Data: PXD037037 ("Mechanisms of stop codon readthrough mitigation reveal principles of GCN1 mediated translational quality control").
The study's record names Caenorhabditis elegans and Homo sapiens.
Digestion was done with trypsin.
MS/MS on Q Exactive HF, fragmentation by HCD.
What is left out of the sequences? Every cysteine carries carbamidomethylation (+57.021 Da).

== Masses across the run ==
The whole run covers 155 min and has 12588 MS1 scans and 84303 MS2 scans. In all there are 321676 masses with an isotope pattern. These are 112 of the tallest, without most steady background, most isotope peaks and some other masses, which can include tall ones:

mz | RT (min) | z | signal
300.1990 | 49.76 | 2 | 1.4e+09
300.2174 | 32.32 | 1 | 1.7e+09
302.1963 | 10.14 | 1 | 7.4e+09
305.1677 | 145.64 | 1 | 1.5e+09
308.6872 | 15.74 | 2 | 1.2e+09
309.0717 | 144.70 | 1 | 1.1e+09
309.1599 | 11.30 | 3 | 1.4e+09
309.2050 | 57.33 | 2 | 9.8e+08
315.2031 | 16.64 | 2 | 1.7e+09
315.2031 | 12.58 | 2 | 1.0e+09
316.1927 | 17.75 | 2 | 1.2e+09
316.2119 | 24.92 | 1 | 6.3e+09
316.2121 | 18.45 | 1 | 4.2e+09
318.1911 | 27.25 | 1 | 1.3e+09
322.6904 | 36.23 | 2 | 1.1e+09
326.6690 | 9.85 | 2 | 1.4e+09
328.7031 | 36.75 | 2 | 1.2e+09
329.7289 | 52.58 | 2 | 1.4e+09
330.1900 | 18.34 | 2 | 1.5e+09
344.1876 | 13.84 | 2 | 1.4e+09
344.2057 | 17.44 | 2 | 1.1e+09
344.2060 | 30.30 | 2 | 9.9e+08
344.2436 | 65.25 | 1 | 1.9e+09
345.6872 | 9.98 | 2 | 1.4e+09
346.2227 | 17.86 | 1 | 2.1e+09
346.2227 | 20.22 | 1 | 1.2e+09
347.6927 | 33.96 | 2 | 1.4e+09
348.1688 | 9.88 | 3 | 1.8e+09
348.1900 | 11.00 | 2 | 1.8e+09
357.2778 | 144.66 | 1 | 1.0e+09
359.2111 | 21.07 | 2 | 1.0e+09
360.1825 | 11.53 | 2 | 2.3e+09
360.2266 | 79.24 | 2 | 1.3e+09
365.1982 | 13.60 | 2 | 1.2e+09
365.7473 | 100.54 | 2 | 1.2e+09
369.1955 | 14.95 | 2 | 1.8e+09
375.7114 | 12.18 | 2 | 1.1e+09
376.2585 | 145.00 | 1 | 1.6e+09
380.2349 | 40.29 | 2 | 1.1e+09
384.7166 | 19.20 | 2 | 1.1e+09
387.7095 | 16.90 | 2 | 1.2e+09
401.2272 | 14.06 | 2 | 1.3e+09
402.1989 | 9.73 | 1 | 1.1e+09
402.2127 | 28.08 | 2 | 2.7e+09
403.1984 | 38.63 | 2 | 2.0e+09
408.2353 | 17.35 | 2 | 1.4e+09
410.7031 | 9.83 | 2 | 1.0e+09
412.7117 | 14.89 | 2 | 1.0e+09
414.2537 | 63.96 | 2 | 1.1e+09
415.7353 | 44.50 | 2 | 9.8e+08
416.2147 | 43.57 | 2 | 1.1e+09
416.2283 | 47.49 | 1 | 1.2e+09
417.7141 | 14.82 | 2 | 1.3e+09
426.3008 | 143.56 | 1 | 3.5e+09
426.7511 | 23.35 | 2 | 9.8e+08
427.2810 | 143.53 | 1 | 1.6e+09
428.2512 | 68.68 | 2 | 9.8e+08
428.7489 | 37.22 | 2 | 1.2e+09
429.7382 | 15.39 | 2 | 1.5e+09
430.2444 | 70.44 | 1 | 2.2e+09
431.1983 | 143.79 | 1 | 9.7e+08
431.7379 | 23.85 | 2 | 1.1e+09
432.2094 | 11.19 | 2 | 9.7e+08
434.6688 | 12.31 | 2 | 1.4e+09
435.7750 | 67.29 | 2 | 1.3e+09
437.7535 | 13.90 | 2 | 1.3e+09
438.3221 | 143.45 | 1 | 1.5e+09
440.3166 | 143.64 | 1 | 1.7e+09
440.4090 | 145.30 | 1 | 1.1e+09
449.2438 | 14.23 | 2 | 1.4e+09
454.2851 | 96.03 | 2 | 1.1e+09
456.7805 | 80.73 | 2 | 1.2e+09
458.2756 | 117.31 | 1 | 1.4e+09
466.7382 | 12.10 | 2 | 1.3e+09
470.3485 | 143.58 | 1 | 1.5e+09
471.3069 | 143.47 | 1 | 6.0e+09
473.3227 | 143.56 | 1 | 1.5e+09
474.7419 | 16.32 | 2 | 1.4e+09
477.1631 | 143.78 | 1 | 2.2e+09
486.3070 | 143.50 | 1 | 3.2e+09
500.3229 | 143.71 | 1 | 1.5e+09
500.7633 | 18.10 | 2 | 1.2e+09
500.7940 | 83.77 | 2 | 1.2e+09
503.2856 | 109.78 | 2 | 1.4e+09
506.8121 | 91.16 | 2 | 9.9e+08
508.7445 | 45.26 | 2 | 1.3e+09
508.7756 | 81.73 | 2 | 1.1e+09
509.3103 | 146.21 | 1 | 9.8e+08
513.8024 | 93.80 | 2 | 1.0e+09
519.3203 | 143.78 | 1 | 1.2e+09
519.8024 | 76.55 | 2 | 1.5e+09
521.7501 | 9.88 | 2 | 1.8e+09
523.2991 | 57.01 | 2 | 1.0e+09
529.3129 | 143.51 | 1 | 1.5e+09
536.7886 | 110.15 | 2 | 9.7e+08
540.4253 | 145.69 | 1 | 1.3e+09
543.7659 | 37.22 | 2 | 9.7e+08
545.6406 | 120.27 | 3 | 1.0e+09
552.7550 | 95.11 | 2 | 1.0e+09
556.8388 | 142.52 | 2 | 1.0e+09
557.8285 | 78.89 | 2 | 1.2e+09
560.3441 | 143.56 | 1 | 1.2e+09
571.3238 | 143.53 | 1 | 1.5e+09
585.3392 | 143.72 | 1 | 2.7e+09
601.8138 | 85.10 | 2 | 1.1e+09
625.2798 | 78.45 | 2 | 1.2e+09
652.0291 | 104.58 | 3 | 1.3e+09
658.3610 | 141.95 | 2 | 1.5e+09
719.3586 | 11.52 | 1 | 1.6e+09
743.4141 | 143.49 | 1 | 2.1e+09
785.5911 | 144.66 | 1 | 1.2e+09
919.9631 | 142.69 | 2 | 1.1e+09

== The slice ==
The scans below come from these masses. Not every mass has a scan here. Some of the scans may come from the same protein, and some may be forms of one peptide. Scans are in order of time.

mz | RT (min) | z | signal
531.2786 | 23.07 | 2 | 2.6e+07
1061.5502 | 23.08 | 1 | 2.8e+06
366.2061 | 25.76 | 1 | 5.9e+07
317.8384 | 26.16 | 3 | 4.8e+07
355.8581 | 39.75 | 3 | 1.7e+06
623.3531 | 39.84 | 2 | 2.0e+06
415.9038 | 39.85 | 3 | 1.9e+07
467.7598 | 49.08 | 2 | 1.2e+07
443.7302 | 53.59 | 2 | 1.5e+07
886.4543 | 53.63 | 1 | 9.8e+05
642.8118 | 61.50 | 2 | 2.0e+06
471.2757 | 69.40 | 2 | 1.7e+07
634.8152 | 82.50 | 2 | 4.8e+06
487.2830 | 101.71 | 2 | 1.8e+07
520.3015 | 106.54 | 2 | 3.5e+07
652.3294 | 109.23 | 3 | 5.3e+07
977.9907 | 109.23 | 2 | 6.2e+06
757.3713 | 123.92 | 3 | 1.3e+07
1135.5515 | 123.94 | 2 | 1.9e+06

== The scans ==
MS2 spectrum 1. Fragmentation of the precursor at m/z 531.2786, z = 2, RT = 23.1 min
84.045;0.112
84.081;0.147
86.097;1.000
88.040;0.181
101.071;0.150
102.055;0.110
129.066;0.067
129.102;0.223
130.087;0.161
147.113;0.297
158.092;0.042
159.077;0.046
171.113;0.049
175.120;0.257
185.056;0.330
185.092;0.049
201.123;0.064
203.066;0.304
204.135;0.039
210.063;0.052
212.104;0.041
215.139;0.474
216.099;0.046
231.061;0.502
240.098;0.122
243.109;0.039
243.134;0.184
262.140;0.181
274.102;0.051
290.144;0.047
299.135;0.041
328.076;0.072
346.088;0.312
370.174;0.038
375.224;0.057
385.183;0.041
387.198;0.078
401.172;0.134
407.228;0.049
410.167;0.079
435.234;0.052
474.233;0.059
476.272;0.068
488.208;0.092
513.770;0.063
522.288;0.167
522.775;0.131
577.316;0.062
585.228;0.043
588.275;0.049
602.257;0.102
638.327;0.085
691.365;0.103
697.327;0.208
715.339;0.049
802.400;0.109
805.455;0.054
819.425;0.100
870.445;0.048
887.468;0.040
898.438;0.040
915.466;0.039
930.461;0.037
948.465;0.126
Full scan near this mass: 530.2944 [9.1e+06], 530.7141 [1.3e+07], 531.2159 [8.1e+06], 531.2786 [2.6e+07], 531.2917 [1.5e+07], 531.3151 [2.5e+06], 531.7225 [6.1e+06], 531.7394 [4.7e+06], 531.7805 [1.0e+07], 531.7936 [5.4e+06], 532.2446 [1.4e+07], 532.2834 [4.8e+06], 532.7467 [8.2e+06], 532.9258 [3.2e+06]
Best hit: IEQNTTIDK, 99%
Peaks accounted for:
immonium E-H2O 84.045
immonium K-NH3 84.081
immonium L/I 86.097
immonium D 88.040
immonium Q 101.071
immonium E 102.055
y(1)-H2O 129.102
y(1)-NH3 130.087
y(1) 147.113
a(2) 215.139
b(2) 243.134
y(2) 262.140
y(3) 375.224
y(4) 476.272
y(5) 577.316
y(6) 691.365
y(7)-NH3 802.400
y(7) 819.425
y(8)-H2O 930.461
y(8) 948.465

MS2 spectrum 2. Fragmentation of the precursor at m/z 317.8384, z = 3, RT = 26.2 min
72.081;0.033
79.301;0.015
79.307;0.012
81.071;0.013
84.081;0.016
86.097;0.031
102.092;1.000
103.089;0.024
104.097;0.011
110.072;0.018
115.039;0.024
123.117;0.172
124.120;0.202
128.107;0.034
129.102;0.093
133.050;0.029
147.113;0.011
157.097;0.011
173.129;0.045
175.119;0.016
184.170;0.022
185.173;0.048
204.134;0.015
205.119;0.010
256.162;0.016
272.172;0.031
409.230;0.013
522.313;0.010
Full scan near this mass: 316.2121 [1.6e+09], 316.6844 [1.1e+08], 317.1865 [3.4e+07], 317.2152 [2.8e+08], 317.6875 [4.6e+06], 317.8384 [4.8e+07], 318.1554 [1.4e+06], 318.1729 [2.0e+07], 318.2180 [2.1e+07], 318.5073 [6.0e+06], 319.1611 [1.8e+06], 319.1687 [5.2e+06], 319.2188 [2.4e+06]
Best hit: GVASDLHPR, 90%
Peaks accounted for:
immonium V 72.081
immonium L/I 86.097
immonium H 110.072
a(2) 129.102
b(2) 157.097
y(1) 175.119
y(3) 2+ 205.119
y(2) 272.172
y(3) 409.230
y(4) 522.313

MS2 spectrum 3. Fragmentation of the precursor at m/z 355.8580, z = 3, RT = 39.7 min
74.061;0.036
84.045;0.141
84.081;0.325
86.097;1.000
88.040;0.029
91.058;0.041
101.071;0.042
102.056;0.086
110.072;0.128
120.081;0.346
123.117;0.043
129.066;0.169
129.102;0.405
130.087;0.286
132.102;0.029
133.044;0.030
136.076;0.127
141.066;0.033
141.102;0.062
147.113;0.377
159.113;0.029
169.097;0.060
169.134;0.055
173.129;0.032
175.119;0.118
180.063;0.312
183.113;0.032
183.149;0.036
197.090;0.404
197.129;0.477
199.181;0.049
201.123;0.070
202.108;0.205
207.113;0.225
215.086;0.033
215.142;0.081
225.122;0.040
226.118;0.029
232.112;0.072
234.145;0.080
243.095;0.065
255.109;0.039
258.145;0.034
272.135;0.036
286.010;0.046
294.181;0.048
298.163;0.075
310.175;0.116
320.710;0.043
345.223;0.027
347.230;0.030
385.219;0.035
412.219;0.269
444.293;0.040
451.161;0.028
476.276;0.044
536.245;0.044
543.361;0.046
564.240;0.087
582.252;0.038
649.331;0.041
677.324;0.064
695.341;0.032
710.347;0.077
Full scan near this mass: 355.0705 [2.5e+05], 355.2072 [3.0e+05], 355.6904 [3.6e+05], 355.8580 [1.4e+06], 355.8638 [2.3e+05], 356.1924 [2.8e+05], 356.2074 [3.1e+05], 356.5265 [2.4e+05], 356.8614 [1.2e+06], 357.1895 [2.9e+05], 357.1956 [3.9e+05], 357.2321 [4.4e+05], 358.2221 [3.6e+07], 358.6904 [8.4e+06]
Best hit: EILDRYEK, 95%
Peaks accounted for:
y(1) 2+ 74.061
immonium E-H2O 84.045
immonium K-NH3 84.081
immonium L/I 86.097
immonium D 88.040
a(1) 102.056
y(1)-H2O 129.102
y(1)-NH3 130.087
immonium Y 136.076
y(1) 147.113
b(2)-H2O 225.122
y(2)-H2O 258.145
y(4) 2+ 298.163
int. LDR 385.219
y(6) 2+ 412.219
int. DRYE 564.240
y(5) 710.347

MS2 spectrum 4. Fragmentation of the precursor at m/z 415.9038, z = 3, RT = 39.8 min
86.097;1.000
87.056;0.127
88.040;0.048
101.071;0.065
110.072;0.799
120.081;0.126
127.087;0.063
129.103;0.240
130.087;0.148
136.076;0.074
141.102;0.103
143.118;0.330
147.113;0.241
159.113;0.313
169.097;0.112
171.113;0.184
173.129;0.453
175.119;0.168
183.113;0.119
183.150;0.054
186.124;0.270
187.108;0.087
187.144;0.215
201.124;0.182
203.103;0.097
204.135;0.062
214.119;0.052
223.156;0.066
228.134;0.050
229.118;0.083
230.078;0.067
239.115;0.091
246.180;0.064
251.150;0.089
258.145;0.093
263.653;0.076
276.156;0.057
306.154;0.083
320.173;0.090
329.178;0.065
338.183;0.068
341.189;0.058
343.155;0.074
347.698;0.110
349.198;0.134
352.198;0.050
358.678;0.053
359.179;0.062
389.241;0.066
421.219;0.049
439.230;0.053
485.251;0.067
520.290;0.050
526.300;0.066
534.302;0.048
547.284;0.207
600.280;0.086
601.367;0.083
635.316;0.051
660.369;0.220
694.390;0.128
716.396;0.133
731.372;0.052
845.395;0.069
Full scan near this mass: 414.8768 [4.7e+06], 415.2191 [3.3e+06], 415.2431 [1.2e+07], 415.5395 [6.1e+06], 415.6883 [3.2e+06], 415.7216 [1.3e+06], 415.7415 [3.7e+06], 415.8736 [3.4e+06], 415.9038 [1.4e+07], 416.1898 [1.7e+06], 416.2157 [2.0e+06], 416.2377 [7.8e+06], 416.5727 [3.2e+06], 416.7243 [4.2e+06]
Best hit: SLHTIPAHIEK, 99%
Peaks accounted for:
immonium L/I 86.097
immonium H 110.072
y(1)-H2O 129.103
y(1)-NH3 130.087
int. PA-CO 141.102
y(1) 147.113
int. PA 169.097
a(2) 173.129
b(2)-H2O 183.113
b(2) 201.124
int. LH-CO 223.156
int. HT 239.115
int. LH 251.150
y(2)-H2O 258.145
y(4) 2+ 263.653
y(2) 276.156
int. PAH 306.154
b(3)-H2O 320.173
b(3) 338.183
y(6) 2+ 347.698
y(9) 3+ 349.198
int. LHT 352.198
y(3) 389.241
b(4)-H2O 421.219
b(4) 439.230
y(4) 526.300
b(5)-H2O 534.302
y(6) 694.390

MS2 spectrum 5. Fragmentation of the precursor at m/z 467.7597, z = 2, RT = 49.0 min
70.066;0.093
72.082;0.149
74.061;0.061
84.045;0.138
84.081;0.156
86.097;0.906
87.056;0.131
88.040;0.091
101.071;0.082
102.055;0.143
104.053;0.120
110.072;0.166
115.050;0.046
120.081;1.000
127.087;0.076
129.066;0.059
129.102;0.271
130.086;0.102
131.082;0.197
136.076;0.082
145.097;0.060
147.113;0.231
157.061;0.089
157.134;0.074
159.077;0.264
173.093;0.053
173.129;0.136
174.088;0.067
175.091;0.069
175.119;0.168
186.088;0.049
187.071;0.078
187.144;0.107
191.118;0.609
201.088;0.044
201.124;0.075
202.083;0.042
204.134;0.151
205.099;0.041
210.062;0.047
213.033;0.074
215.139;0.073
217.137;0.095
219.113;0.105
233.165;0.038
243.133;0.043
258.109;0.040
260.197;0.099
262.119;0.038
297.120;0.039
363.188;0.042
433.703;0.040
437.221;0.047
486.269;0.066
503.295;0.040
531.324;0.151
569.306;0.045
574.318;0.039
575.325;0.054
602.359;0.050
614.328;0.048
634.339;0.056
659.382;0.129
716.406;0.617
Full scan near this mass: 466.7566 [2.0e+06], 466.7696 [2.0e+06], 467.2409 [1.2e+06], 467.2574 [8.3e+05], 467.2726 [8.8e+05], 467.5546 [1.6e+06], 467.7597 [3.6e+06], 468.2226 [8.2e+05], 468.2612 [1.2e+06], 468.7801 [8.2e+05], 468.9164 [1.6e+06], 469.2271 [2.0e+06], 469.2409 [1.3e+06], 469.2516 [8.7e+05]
Best hit: AFGGAGTVVR, 99%
Peaks accounted for:
immonium V 72.082
immonium T 74.061
immonium F 120.081
y(1) 175.119
int. GGA 186.088
a(2) 191.118
b(2) 219.113
int. FGG 262.119
y(5) 531.324
y(6) 602.359
y(7) 659.382
y(8) 716.406

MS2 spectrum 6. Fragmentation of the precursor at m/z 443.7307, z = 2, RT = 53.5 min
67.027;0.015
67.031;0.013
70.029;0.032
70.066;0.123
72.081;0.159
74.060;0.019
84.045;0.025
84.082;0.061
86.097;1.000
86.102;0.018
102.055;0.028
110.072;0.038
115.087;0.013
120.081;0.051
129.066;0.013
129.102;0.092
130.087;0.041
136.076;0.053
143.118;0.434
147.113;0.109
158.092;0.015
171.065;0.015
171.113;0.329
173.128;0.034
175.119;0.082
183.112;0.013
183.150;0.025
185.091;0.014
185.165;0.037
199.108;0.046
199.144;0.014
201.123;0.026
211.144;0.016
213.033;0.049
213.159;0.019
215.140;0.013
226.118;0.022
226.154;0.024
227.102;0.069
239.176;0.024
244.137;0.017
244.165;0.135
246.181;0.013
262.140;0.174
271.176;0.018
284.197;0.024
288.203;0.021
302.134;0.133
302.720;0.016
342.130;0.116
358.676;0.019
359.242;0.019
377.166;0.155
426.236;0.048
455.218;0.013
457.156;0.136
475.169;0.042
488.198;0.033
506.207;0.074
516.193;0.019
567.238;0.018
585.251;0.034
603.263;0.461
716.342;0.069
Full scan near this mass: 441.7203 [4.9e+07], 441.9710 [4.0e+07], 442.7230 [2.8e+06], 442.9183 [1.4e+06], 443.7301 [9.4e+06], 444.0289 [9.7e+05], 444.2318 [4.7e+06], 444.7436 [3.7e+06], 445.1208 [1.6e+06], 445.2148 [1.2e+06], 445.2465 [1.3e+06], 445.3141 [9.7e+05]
Best hit: GLLPEDDK, 99%
Peaks accounted for:
immonium P 70.066
immonium E-H2O 84.045
immonium K-NH3 84.082
immonium L/I 86.097
immonium E 102.055
y(1)-H2O 129.102
y(1)-NH3 130.087
a(2) 143.118
y(1) 147.113
b(2) 171.113
int. LP-CO 183.150
int. PE-CO 199.108
int. LP 211.144
int. PE 227.102
y(2) 262.140
b(3) 284.197
y(5) 2+ 302.134
int. PED 342.130
y(6) 2+ 358.676
y(3) 377.166
int. PEDD 457.156
y(4)-H2O 488.198
y(4) 506.207
y(5)-H2O 585.251
y(5) 603.263
y(6) 716.342

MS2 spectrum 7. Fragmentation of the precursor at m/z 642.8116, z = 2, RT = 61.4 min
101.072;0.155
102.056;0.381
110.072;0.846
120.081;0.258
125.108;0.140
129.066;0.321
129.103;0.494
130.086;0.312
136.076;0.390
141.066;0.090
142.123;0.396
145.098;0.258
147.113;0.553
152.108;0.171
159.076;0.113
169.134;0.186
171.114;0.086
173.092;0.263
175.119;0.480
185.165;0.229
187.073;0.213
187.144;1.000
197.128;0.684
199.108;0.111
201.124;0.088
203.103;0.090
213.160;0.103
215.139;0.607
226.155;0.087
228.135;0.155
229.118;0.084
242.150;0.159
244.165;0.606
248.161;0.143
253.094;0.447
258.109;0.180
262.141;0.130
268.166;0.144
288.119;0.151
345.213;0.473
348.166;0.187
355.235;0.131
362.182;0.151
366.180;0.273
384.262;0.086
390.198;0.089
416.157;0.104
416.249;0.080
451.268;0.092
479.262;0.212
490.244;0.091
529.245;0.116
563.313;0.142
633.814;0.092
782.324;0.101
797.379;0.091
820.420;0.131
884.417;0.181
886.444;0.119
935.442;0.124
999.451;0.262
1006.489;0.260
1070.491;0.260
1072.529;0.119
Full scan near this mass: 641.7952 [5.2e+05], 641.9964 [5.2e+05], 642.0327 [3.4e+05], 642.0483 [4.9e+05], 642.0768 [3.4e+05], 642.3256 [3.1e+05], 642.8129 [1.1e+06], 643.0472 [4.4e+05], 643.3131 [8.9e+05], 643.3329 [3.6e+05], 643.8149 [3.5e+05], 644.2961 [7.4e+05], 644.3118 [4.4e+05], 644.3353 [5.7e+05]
Best hit: LTADSSM(ox)FATPK, 99%
Peaks accounted for:
immonium F 120.081
y(1)-H2O 129.103
y(1)-NH3 130.086
y(1) 147.113
a(2) 187.144
b(2)-H2O 197.128
b(2) 215.139
y(2)-H2O 226.155
y(2) 244.165
b(3)-H2O 268.166
int. TAD 288.119
y(3) 345.213
y(4) 416.249
y(5) 563.313
y(7) 797.379
y(8)-CH4SO 820.420
y(8) 884.417
y(9)-CH4SO 935.442
y(9) 999.451
y(10)-CH4SO 1006.489
y(10) 1070.491

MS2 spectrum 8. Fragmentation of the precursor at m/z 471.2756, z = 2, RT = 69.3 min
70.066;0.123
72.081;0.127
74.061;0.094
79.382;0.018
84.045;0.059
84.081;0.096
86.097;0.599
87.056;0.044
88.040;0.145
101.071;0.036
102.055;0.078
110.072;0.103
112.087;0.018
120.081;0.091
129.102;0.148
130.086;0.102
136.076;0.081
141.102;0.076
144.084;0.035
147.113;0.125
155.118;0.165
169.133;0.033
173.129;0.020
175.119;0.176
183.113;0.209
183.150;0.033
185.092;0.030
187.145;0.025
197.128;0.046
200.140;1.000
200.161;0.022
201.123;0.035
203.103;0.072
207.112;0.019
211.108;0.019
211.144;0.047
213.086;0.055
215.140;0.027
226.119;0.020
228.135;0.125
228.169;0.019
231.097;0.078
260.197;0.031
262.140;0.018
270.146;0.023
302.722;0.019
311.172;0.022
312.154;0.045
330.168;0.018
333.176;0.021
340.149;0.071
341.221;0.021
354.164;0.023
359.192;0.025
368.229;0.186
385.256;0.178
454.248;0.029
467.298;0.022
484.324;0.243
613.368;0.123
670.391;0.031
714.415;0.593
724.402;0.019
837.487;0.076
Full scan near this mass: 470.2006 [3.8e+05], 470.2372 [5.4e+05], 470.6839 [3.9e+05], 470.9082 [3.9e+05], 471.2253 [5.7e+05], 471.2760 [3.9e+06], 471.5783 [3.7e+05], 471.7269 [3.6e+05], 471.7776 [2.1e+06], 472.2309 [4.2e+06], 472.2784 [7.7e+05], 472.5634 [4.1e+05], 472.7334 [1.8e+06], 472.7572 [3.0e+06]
Best hit: NITEVPLR, 99%
Peaks accounted for:
immonium P 70.066
immonium V 72.081
immonium T 74.061
immonium E-H2O 84.045
immonium L/I 86.097
a(1) 87.056
immonium E 102.055
immonium R-NH3 112.087
int. VP-CO 169.133
y(1) 175.119
int. PL-CO 183.150
int. IT-CO 187.145
int. VP 197.128
a(2) 200.140
int. TE-CO 203.103
b(2)-NH3 211.108
int. PL 211.144
int. TE-H2O 213.086
int. IT 215.140
b(2) 228.135
int. TE 231.097
b(3)-H2O 311.172
b(3)-NH3 312.154
int. TEV 330.168
y(3)-NH3 368.229
y(3) 385.256
y(4)-NH3 467.298
y(4) 484.324
y(5) 613.368
y(6) 714.415

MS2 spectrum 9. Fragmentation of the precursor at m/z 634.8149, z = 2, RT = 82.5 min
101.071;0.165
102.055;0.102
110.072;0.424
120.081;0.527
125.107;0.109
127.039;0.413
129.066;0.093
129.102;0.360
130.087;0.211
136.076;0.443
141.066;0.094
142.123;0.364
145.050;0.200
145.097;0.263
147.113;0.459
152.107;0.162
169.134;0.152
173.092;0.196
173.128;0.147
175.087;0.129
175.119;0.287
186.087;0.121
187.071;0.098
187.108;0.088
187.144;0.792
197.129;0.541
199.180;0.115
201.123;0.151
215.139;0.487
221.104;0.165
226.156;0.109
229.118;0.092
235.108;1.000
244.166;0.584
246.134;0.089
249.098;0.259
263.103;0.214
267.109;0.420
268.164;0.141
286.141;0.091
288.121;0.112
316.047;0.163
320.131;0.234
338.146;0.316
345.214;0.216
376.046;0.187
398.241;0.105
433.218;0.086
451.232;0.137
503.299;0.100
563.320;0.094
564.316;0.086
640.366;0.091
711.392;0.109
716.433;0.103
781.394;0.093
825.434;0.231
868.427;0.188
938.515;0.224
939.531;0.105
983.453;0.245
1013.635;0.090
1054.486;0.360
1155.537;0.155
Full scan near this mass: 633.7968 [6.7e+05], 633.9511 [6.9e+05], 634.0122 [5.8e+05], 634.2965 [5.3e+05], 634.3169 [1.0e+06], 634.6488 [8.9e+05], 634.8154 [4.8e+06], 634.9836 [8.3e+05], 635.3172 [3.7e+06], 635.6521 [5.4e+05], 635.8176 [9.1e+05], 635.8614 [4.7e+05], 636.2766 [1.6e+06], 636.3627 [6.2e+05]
Relative to scan 7, this peptide measures about 15.99 Da lighter. Recurring here: that scan's b(2), y(1), y(2), y(3) and y(5). Moved by the same mass: that scan's y(7) to 781.394, y(8) to 868.427, y(9) to 983.453, y(10) to 1054.486.
Best hit: LTADSSMFATPK, 99%
Peaks accounted for:
immonium F 120.081
y(1)-H2O 129.102
y(1)-NH3 130.087
y(1) 147.113
a(2) 187.144
b(2)-H2O 197.129
b(2) 215.139
y(2)-H2O 226.156
y(2) 244.166
b(3)-H2O 268.164
int. TAD 288.121
y(3) 345.214
y(4)-H2O 398.241
y(5) 563.320
y(7) 781.394
y(8) 868.427
y(9) 983.453
y(10) 1054.486
y(11) 1155.537

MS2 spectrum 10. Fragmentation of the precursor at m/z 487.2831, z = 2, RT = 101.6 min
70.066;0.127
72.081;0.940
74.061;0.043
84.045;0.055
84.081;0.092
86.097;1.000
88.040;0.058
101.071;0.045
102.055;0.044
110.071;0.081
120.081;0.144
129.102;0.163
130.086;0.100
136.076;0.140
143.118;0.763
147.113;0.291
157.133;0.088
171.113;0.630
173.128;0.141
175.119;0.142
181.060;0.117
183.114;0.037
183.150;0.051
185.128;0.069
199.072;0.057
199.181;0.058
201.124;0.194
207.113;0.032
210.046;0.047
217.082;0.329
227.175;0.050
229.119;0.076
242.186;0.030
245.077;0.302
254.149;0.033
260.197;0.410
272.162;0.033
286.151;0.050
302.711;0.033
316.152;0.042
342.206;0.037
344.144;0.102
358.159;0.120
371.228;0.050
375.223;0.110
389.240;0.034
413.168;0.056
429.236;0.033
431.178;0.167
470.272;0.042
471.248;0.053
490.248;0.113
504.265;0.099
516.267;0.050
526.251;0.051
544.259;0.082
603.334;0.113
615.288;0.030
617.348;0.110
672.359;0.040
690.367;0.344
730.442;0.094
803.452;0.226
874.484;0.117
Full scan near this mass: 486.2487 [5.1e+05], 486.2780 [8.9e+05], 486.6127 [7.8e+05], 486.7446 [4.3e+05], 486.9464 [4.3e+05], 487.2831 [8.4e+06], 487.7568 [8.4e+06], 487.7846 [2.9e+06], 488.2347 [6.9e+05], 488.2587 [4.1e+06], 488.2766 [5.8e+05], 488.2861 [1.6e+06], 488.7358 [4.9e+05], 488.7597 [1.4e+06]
Best hit: VALSIDDLK, 99%
Peaks accounted for:
immonium V 72.081
immonium K-NH3 84.081
immonium L/I 86.097
immonium D 88.040
y(1)-H2O 129.102
y(1)-NH3 130.086
a(2) 143.118
y(1) 147.113
int. AL-CO 157.133
b(2) 171.113
int. LS-CO 173.128
int. LS-H2O 183.114
int. AL 185.128
int. LS 201.124
int. ID 229.119
y(2)-H2O 242.186
int. ALS-H2O 254.149
y(2) 260.197
int. ALS 272.162
int. SID 316.152
int. IDD 344.144
b(4) 371.228
y(3) 375.223
y(8)-NH3 2+ 429.236
int. SIDD 431.178
y(4) 490.248
y(5) 603.334
y(6)-H2O 672.359
y(6) 690.367
y(7) 803.452
y(8) 874.484

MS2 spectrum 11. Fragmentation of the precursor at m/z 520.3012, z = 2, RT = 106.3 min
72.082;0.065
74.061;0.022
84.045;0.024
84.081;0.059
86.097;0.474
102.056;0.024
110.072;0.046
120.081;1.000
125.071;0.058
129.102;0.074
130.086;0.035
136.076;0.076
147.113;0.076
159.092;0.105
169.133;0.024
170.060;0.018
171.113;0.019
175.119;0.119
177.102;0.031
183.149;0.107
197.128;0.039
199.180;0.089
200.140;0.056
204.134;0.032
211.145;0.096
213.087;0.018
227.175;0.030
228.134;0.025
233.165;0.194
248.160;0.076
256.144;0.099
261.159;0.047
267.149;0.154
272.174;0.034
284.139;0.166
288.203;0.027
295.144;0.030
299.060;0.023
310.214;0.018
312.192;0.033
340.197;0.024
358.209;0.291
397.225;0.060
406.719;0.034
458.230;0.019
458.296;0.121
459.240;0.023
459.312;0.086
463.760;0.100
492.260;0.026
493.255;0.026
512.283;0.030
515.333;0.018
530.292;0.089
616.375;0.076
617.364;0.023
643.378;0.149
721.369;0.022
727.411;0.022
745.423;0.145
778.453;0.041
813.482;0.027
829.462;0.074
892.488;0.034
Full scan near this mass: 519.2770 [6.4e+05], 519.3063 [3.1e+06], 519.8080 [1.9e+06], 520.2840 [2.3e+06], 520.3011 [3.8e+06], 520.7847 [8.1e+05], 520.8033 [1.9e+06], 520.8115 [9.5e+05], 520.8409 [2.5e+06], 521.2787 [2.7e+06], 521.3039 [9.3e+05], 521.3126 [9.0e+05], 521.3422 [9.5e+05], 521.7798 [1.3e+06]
Best hit: LPWLATPGGK, 99%
Peaks accounted for:
immonium T 74.061
immonium K-NH3 84.081
immonium L/I 86.097
y(1)-H2O 129.102
y(1)-NH3 130.086
y(1) 147.113
immonium W 159.092
a(2) 183.149
y(2) 204.134
b(2) 211.145
y(3) 261.159
y(4)-H2O 340.197
y(4) 358.209
b(3) 397.225
y(8)-NH3 2+ 406.719
y(9) 2+ 463.760
y(6)-H2O 512.283
y(6) 530.292
y(7) 643.378
y(8) 829.462

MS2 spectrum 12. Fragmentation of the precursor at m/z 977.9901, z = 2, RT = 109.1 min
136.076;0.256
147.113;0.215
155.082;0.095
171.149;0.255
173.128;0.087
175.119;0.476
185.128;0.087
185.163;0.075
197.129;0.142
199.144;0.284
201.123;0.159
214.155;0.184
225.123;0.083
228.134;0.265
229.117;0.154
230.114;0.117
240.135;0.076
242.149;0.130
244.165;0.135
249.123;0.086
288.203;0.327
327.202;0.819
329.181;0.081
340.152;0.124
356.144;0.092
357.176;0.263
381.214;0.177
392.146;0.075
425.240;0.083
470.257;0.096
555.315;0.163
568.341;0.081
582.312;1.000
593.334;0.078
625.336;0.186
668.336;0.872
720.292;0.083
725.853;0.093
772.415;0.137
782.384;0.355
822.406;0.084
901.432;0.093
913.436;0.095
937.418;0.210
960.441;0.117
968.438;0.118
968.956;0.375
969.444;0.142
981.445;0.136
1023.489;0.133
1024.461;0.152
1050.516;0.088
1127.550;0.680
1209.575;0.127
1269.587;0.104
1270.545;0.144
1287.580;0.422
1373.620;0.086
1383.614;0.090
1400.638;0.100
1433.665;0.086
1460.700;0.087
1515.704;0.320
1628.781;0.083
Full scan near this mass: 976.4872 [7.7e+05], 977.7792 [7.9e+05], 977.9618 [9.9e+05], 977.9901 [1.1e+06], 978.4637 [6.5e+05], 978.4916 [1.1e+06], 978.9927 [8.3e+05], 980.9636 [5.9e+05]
Best hit: VVQIDICPEEFHQNVK, 99%
Peaks accounted for:
y(1) 147.113
a(2) 171.149
b(2) 199.144
b(3) 327.202
int. PEE 356.144
int. QID 357.176
b(5) 555.315
y(5) 625.336
y(6) 772.415
y(9) 1127.550
y(10)-H2O 1269.587
y(10)-NH3 1270.545
y(10) 1287.580
y(12) 1515.704
y(13) 1628.781

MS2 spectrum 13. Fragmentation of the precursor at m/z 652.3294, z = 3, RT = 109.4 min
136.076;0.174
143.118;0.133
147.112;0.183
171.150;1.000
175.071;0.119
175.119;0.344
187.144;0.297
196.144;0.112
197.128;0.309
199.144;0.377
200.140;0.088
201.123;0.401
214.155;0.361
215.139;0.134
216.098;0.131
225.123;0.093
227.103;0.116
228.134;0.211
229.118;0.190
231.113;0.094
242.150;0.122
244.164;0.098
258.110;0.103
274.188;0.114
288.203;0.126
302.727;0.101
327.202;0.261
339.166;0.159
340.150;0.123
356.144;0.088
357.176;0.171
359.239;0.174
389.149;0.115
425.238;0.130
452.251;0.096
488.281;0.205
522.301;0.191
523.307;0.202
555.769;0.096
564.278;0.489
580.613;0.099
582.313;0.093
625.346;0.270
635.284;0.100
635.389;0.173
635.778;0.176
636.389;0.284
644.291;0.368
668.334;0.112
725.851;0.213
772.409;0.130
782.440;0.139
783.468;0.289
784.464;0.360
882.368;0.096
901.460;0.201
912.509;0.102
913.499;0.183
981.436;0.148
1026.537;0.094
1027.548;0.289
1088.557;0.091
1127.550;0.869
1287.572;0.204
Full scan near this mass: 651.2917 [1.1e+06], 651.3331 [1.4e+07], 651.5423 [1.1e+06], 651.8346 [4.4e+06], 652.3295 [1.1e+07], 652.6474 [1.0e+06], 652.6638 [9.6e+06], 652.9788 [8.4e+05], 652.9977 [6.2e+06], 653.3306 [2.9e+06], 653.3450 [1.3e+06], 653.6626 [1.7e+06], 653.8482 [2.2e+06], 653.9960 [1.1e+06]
Same neutral mass as scan 12, in a different charge state and at about the same time. The peaks in common include that scan's b(2), b(3), y(1), y(5), y(6), y(9) and y(10).
Best hit: VVQIDICPEEFHQNVK, 99%
Peaks accounted for:
y(1) 147.112
a(2) 171.150
b(2) 199.144
b(3) 327.202
int. PEE 356.144
int. QID 357.176
int. DIC 389.149
y(4) 488.281
y(9)-NH3 2+ 555.769
y(9) 2+ 564.278
y(5) 625.346
y(10)-H2O 2+ 635.284
y(10)-NH3 2+ 635.778
y(10) 2+ 644.291
y(6) 772.409
y(7) 901.460
y(9) 1127.550
y(10) 1287.572

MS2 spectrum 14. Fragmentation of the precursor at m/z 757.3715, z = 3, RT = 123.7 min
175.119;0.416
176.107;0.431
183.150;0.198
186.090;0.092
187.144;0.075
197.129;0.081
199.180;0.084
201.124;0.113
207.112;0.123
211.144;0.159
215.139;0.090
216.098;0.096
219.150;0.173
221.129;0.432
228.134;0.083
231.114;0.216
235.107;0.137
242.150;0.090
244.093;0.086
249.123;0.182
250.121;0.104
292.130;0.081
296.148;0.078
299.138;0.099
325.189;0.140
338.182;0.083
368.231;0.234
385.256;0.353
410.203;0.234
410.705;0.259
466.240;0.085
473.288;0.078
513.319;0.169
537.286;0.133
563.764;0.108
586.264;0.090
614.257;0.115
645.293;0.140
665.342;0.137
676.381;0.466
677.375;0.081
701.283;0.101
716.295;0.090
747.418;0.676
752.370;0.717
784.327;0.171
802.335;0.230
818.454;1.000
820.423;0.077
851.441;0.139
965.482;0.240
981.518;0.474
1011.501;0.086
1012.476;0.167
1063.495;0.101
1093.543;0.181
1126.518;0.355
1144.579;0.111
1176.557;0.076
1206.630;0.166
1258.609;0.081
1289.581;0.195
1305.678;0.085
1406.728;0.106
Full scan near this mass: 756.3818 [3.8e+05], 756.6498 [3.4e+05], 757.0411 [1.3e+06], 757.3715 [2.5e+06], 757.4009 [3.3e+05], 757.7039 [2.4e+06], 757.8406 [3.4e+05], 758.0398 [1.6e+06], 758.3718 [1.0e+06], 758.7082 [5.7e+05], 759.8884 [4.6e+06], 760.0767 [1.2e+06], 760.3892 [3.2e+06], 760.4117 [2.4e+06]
Best hit: FVDDHSTPLNYYAAYQPIR, 99%
Peaks accounted for:
y(1) 175.119
int. PL-CO 183.150
int. YA-CO 207.112
int. PL 211.144
a(2) 219.150
int. LN 228.134
int. YA 235.107
int. YQ 292.130
int. PLN 325.189
y(3)-NH3 368.231
y(3) 385.256
y(4) 513.319
b(10) 2+ 563.764
a(5) 586.264
b(5) 614.257
b(11) 2+ 645.293
y(5) 676.381
b(6) 701.283
y(6) 747.418
b(7)-H2O 784.327
b(7) 802.335
y(7) 818.454
y(8) 981.518
b(9) 1012.476
b(10) 1126.518
y(9) 1144.579
b(11) 1289.581

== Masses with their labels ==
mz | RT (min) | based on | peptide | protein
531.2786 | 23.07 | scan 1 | IEQNTTIDK | lnp-1
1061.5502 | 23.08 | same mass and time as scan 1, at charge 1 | IEQNTTIDK | lnp-1
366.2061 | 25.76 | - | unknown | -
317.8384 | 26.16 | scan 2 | GVASDLHPR | hacl-1
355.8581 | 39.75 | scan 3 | EILDRYEK | lnp-1
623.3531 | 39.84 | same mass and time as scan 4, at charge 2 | SLHTIPAHIEK | hacl-1
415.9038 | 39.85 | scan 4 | SLHTIPAHIEK | hacl-1
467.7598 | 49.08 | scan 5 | AFGGAGTVVR | hacl-1
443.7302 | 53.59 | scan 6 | GLLPEDDK | hacl-1
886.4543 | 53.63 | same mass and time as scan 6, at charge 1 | GLLPEDDK | hacl-1
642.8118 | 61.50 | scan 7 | LTADSSM(ox)FATPK | lnp-1
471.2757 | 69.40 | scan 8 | NITEVPLR | alh-6
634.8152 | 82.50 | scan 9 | LTADSSMFATPK | lnp-1
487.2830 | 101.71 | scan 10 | VALSIDDLK | lnp-1
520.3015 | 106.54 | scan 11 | LPWLATPGGK | hacl-1
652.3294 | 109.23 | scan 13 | VVQIDICPEEFHQNVK | hacl-1
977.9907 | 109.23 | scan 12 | VVQIDICPEEFHQNVK | hacl-1
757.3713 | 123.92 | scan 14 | FVDDHSTPLNYYAAYQPIR | hacl-1
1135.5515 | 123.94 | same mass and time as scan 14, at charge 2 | FVDDHSTPLNYYAAYQPIR | hacl-1

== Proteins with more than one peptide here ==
- Scans 1, 3, 7, 9 and 10: 4 peptides of Endoplasmic reticulum junction formation protein lunapark-1 (lnp-1, Q17667). These scans cover residues 18-26, 129-145 and 159-170 of its 342 residues.
- Scans 2, 4, 5, 6, 11, 12, 13 and 14: 7 peptides of 2-hydroxyacyl-CoA lyase (hacl-1, Q17474). These scans cover residues 201-211, 301-319, 360-375, 424-442, 546-553 and 580-589 of its 634 residues.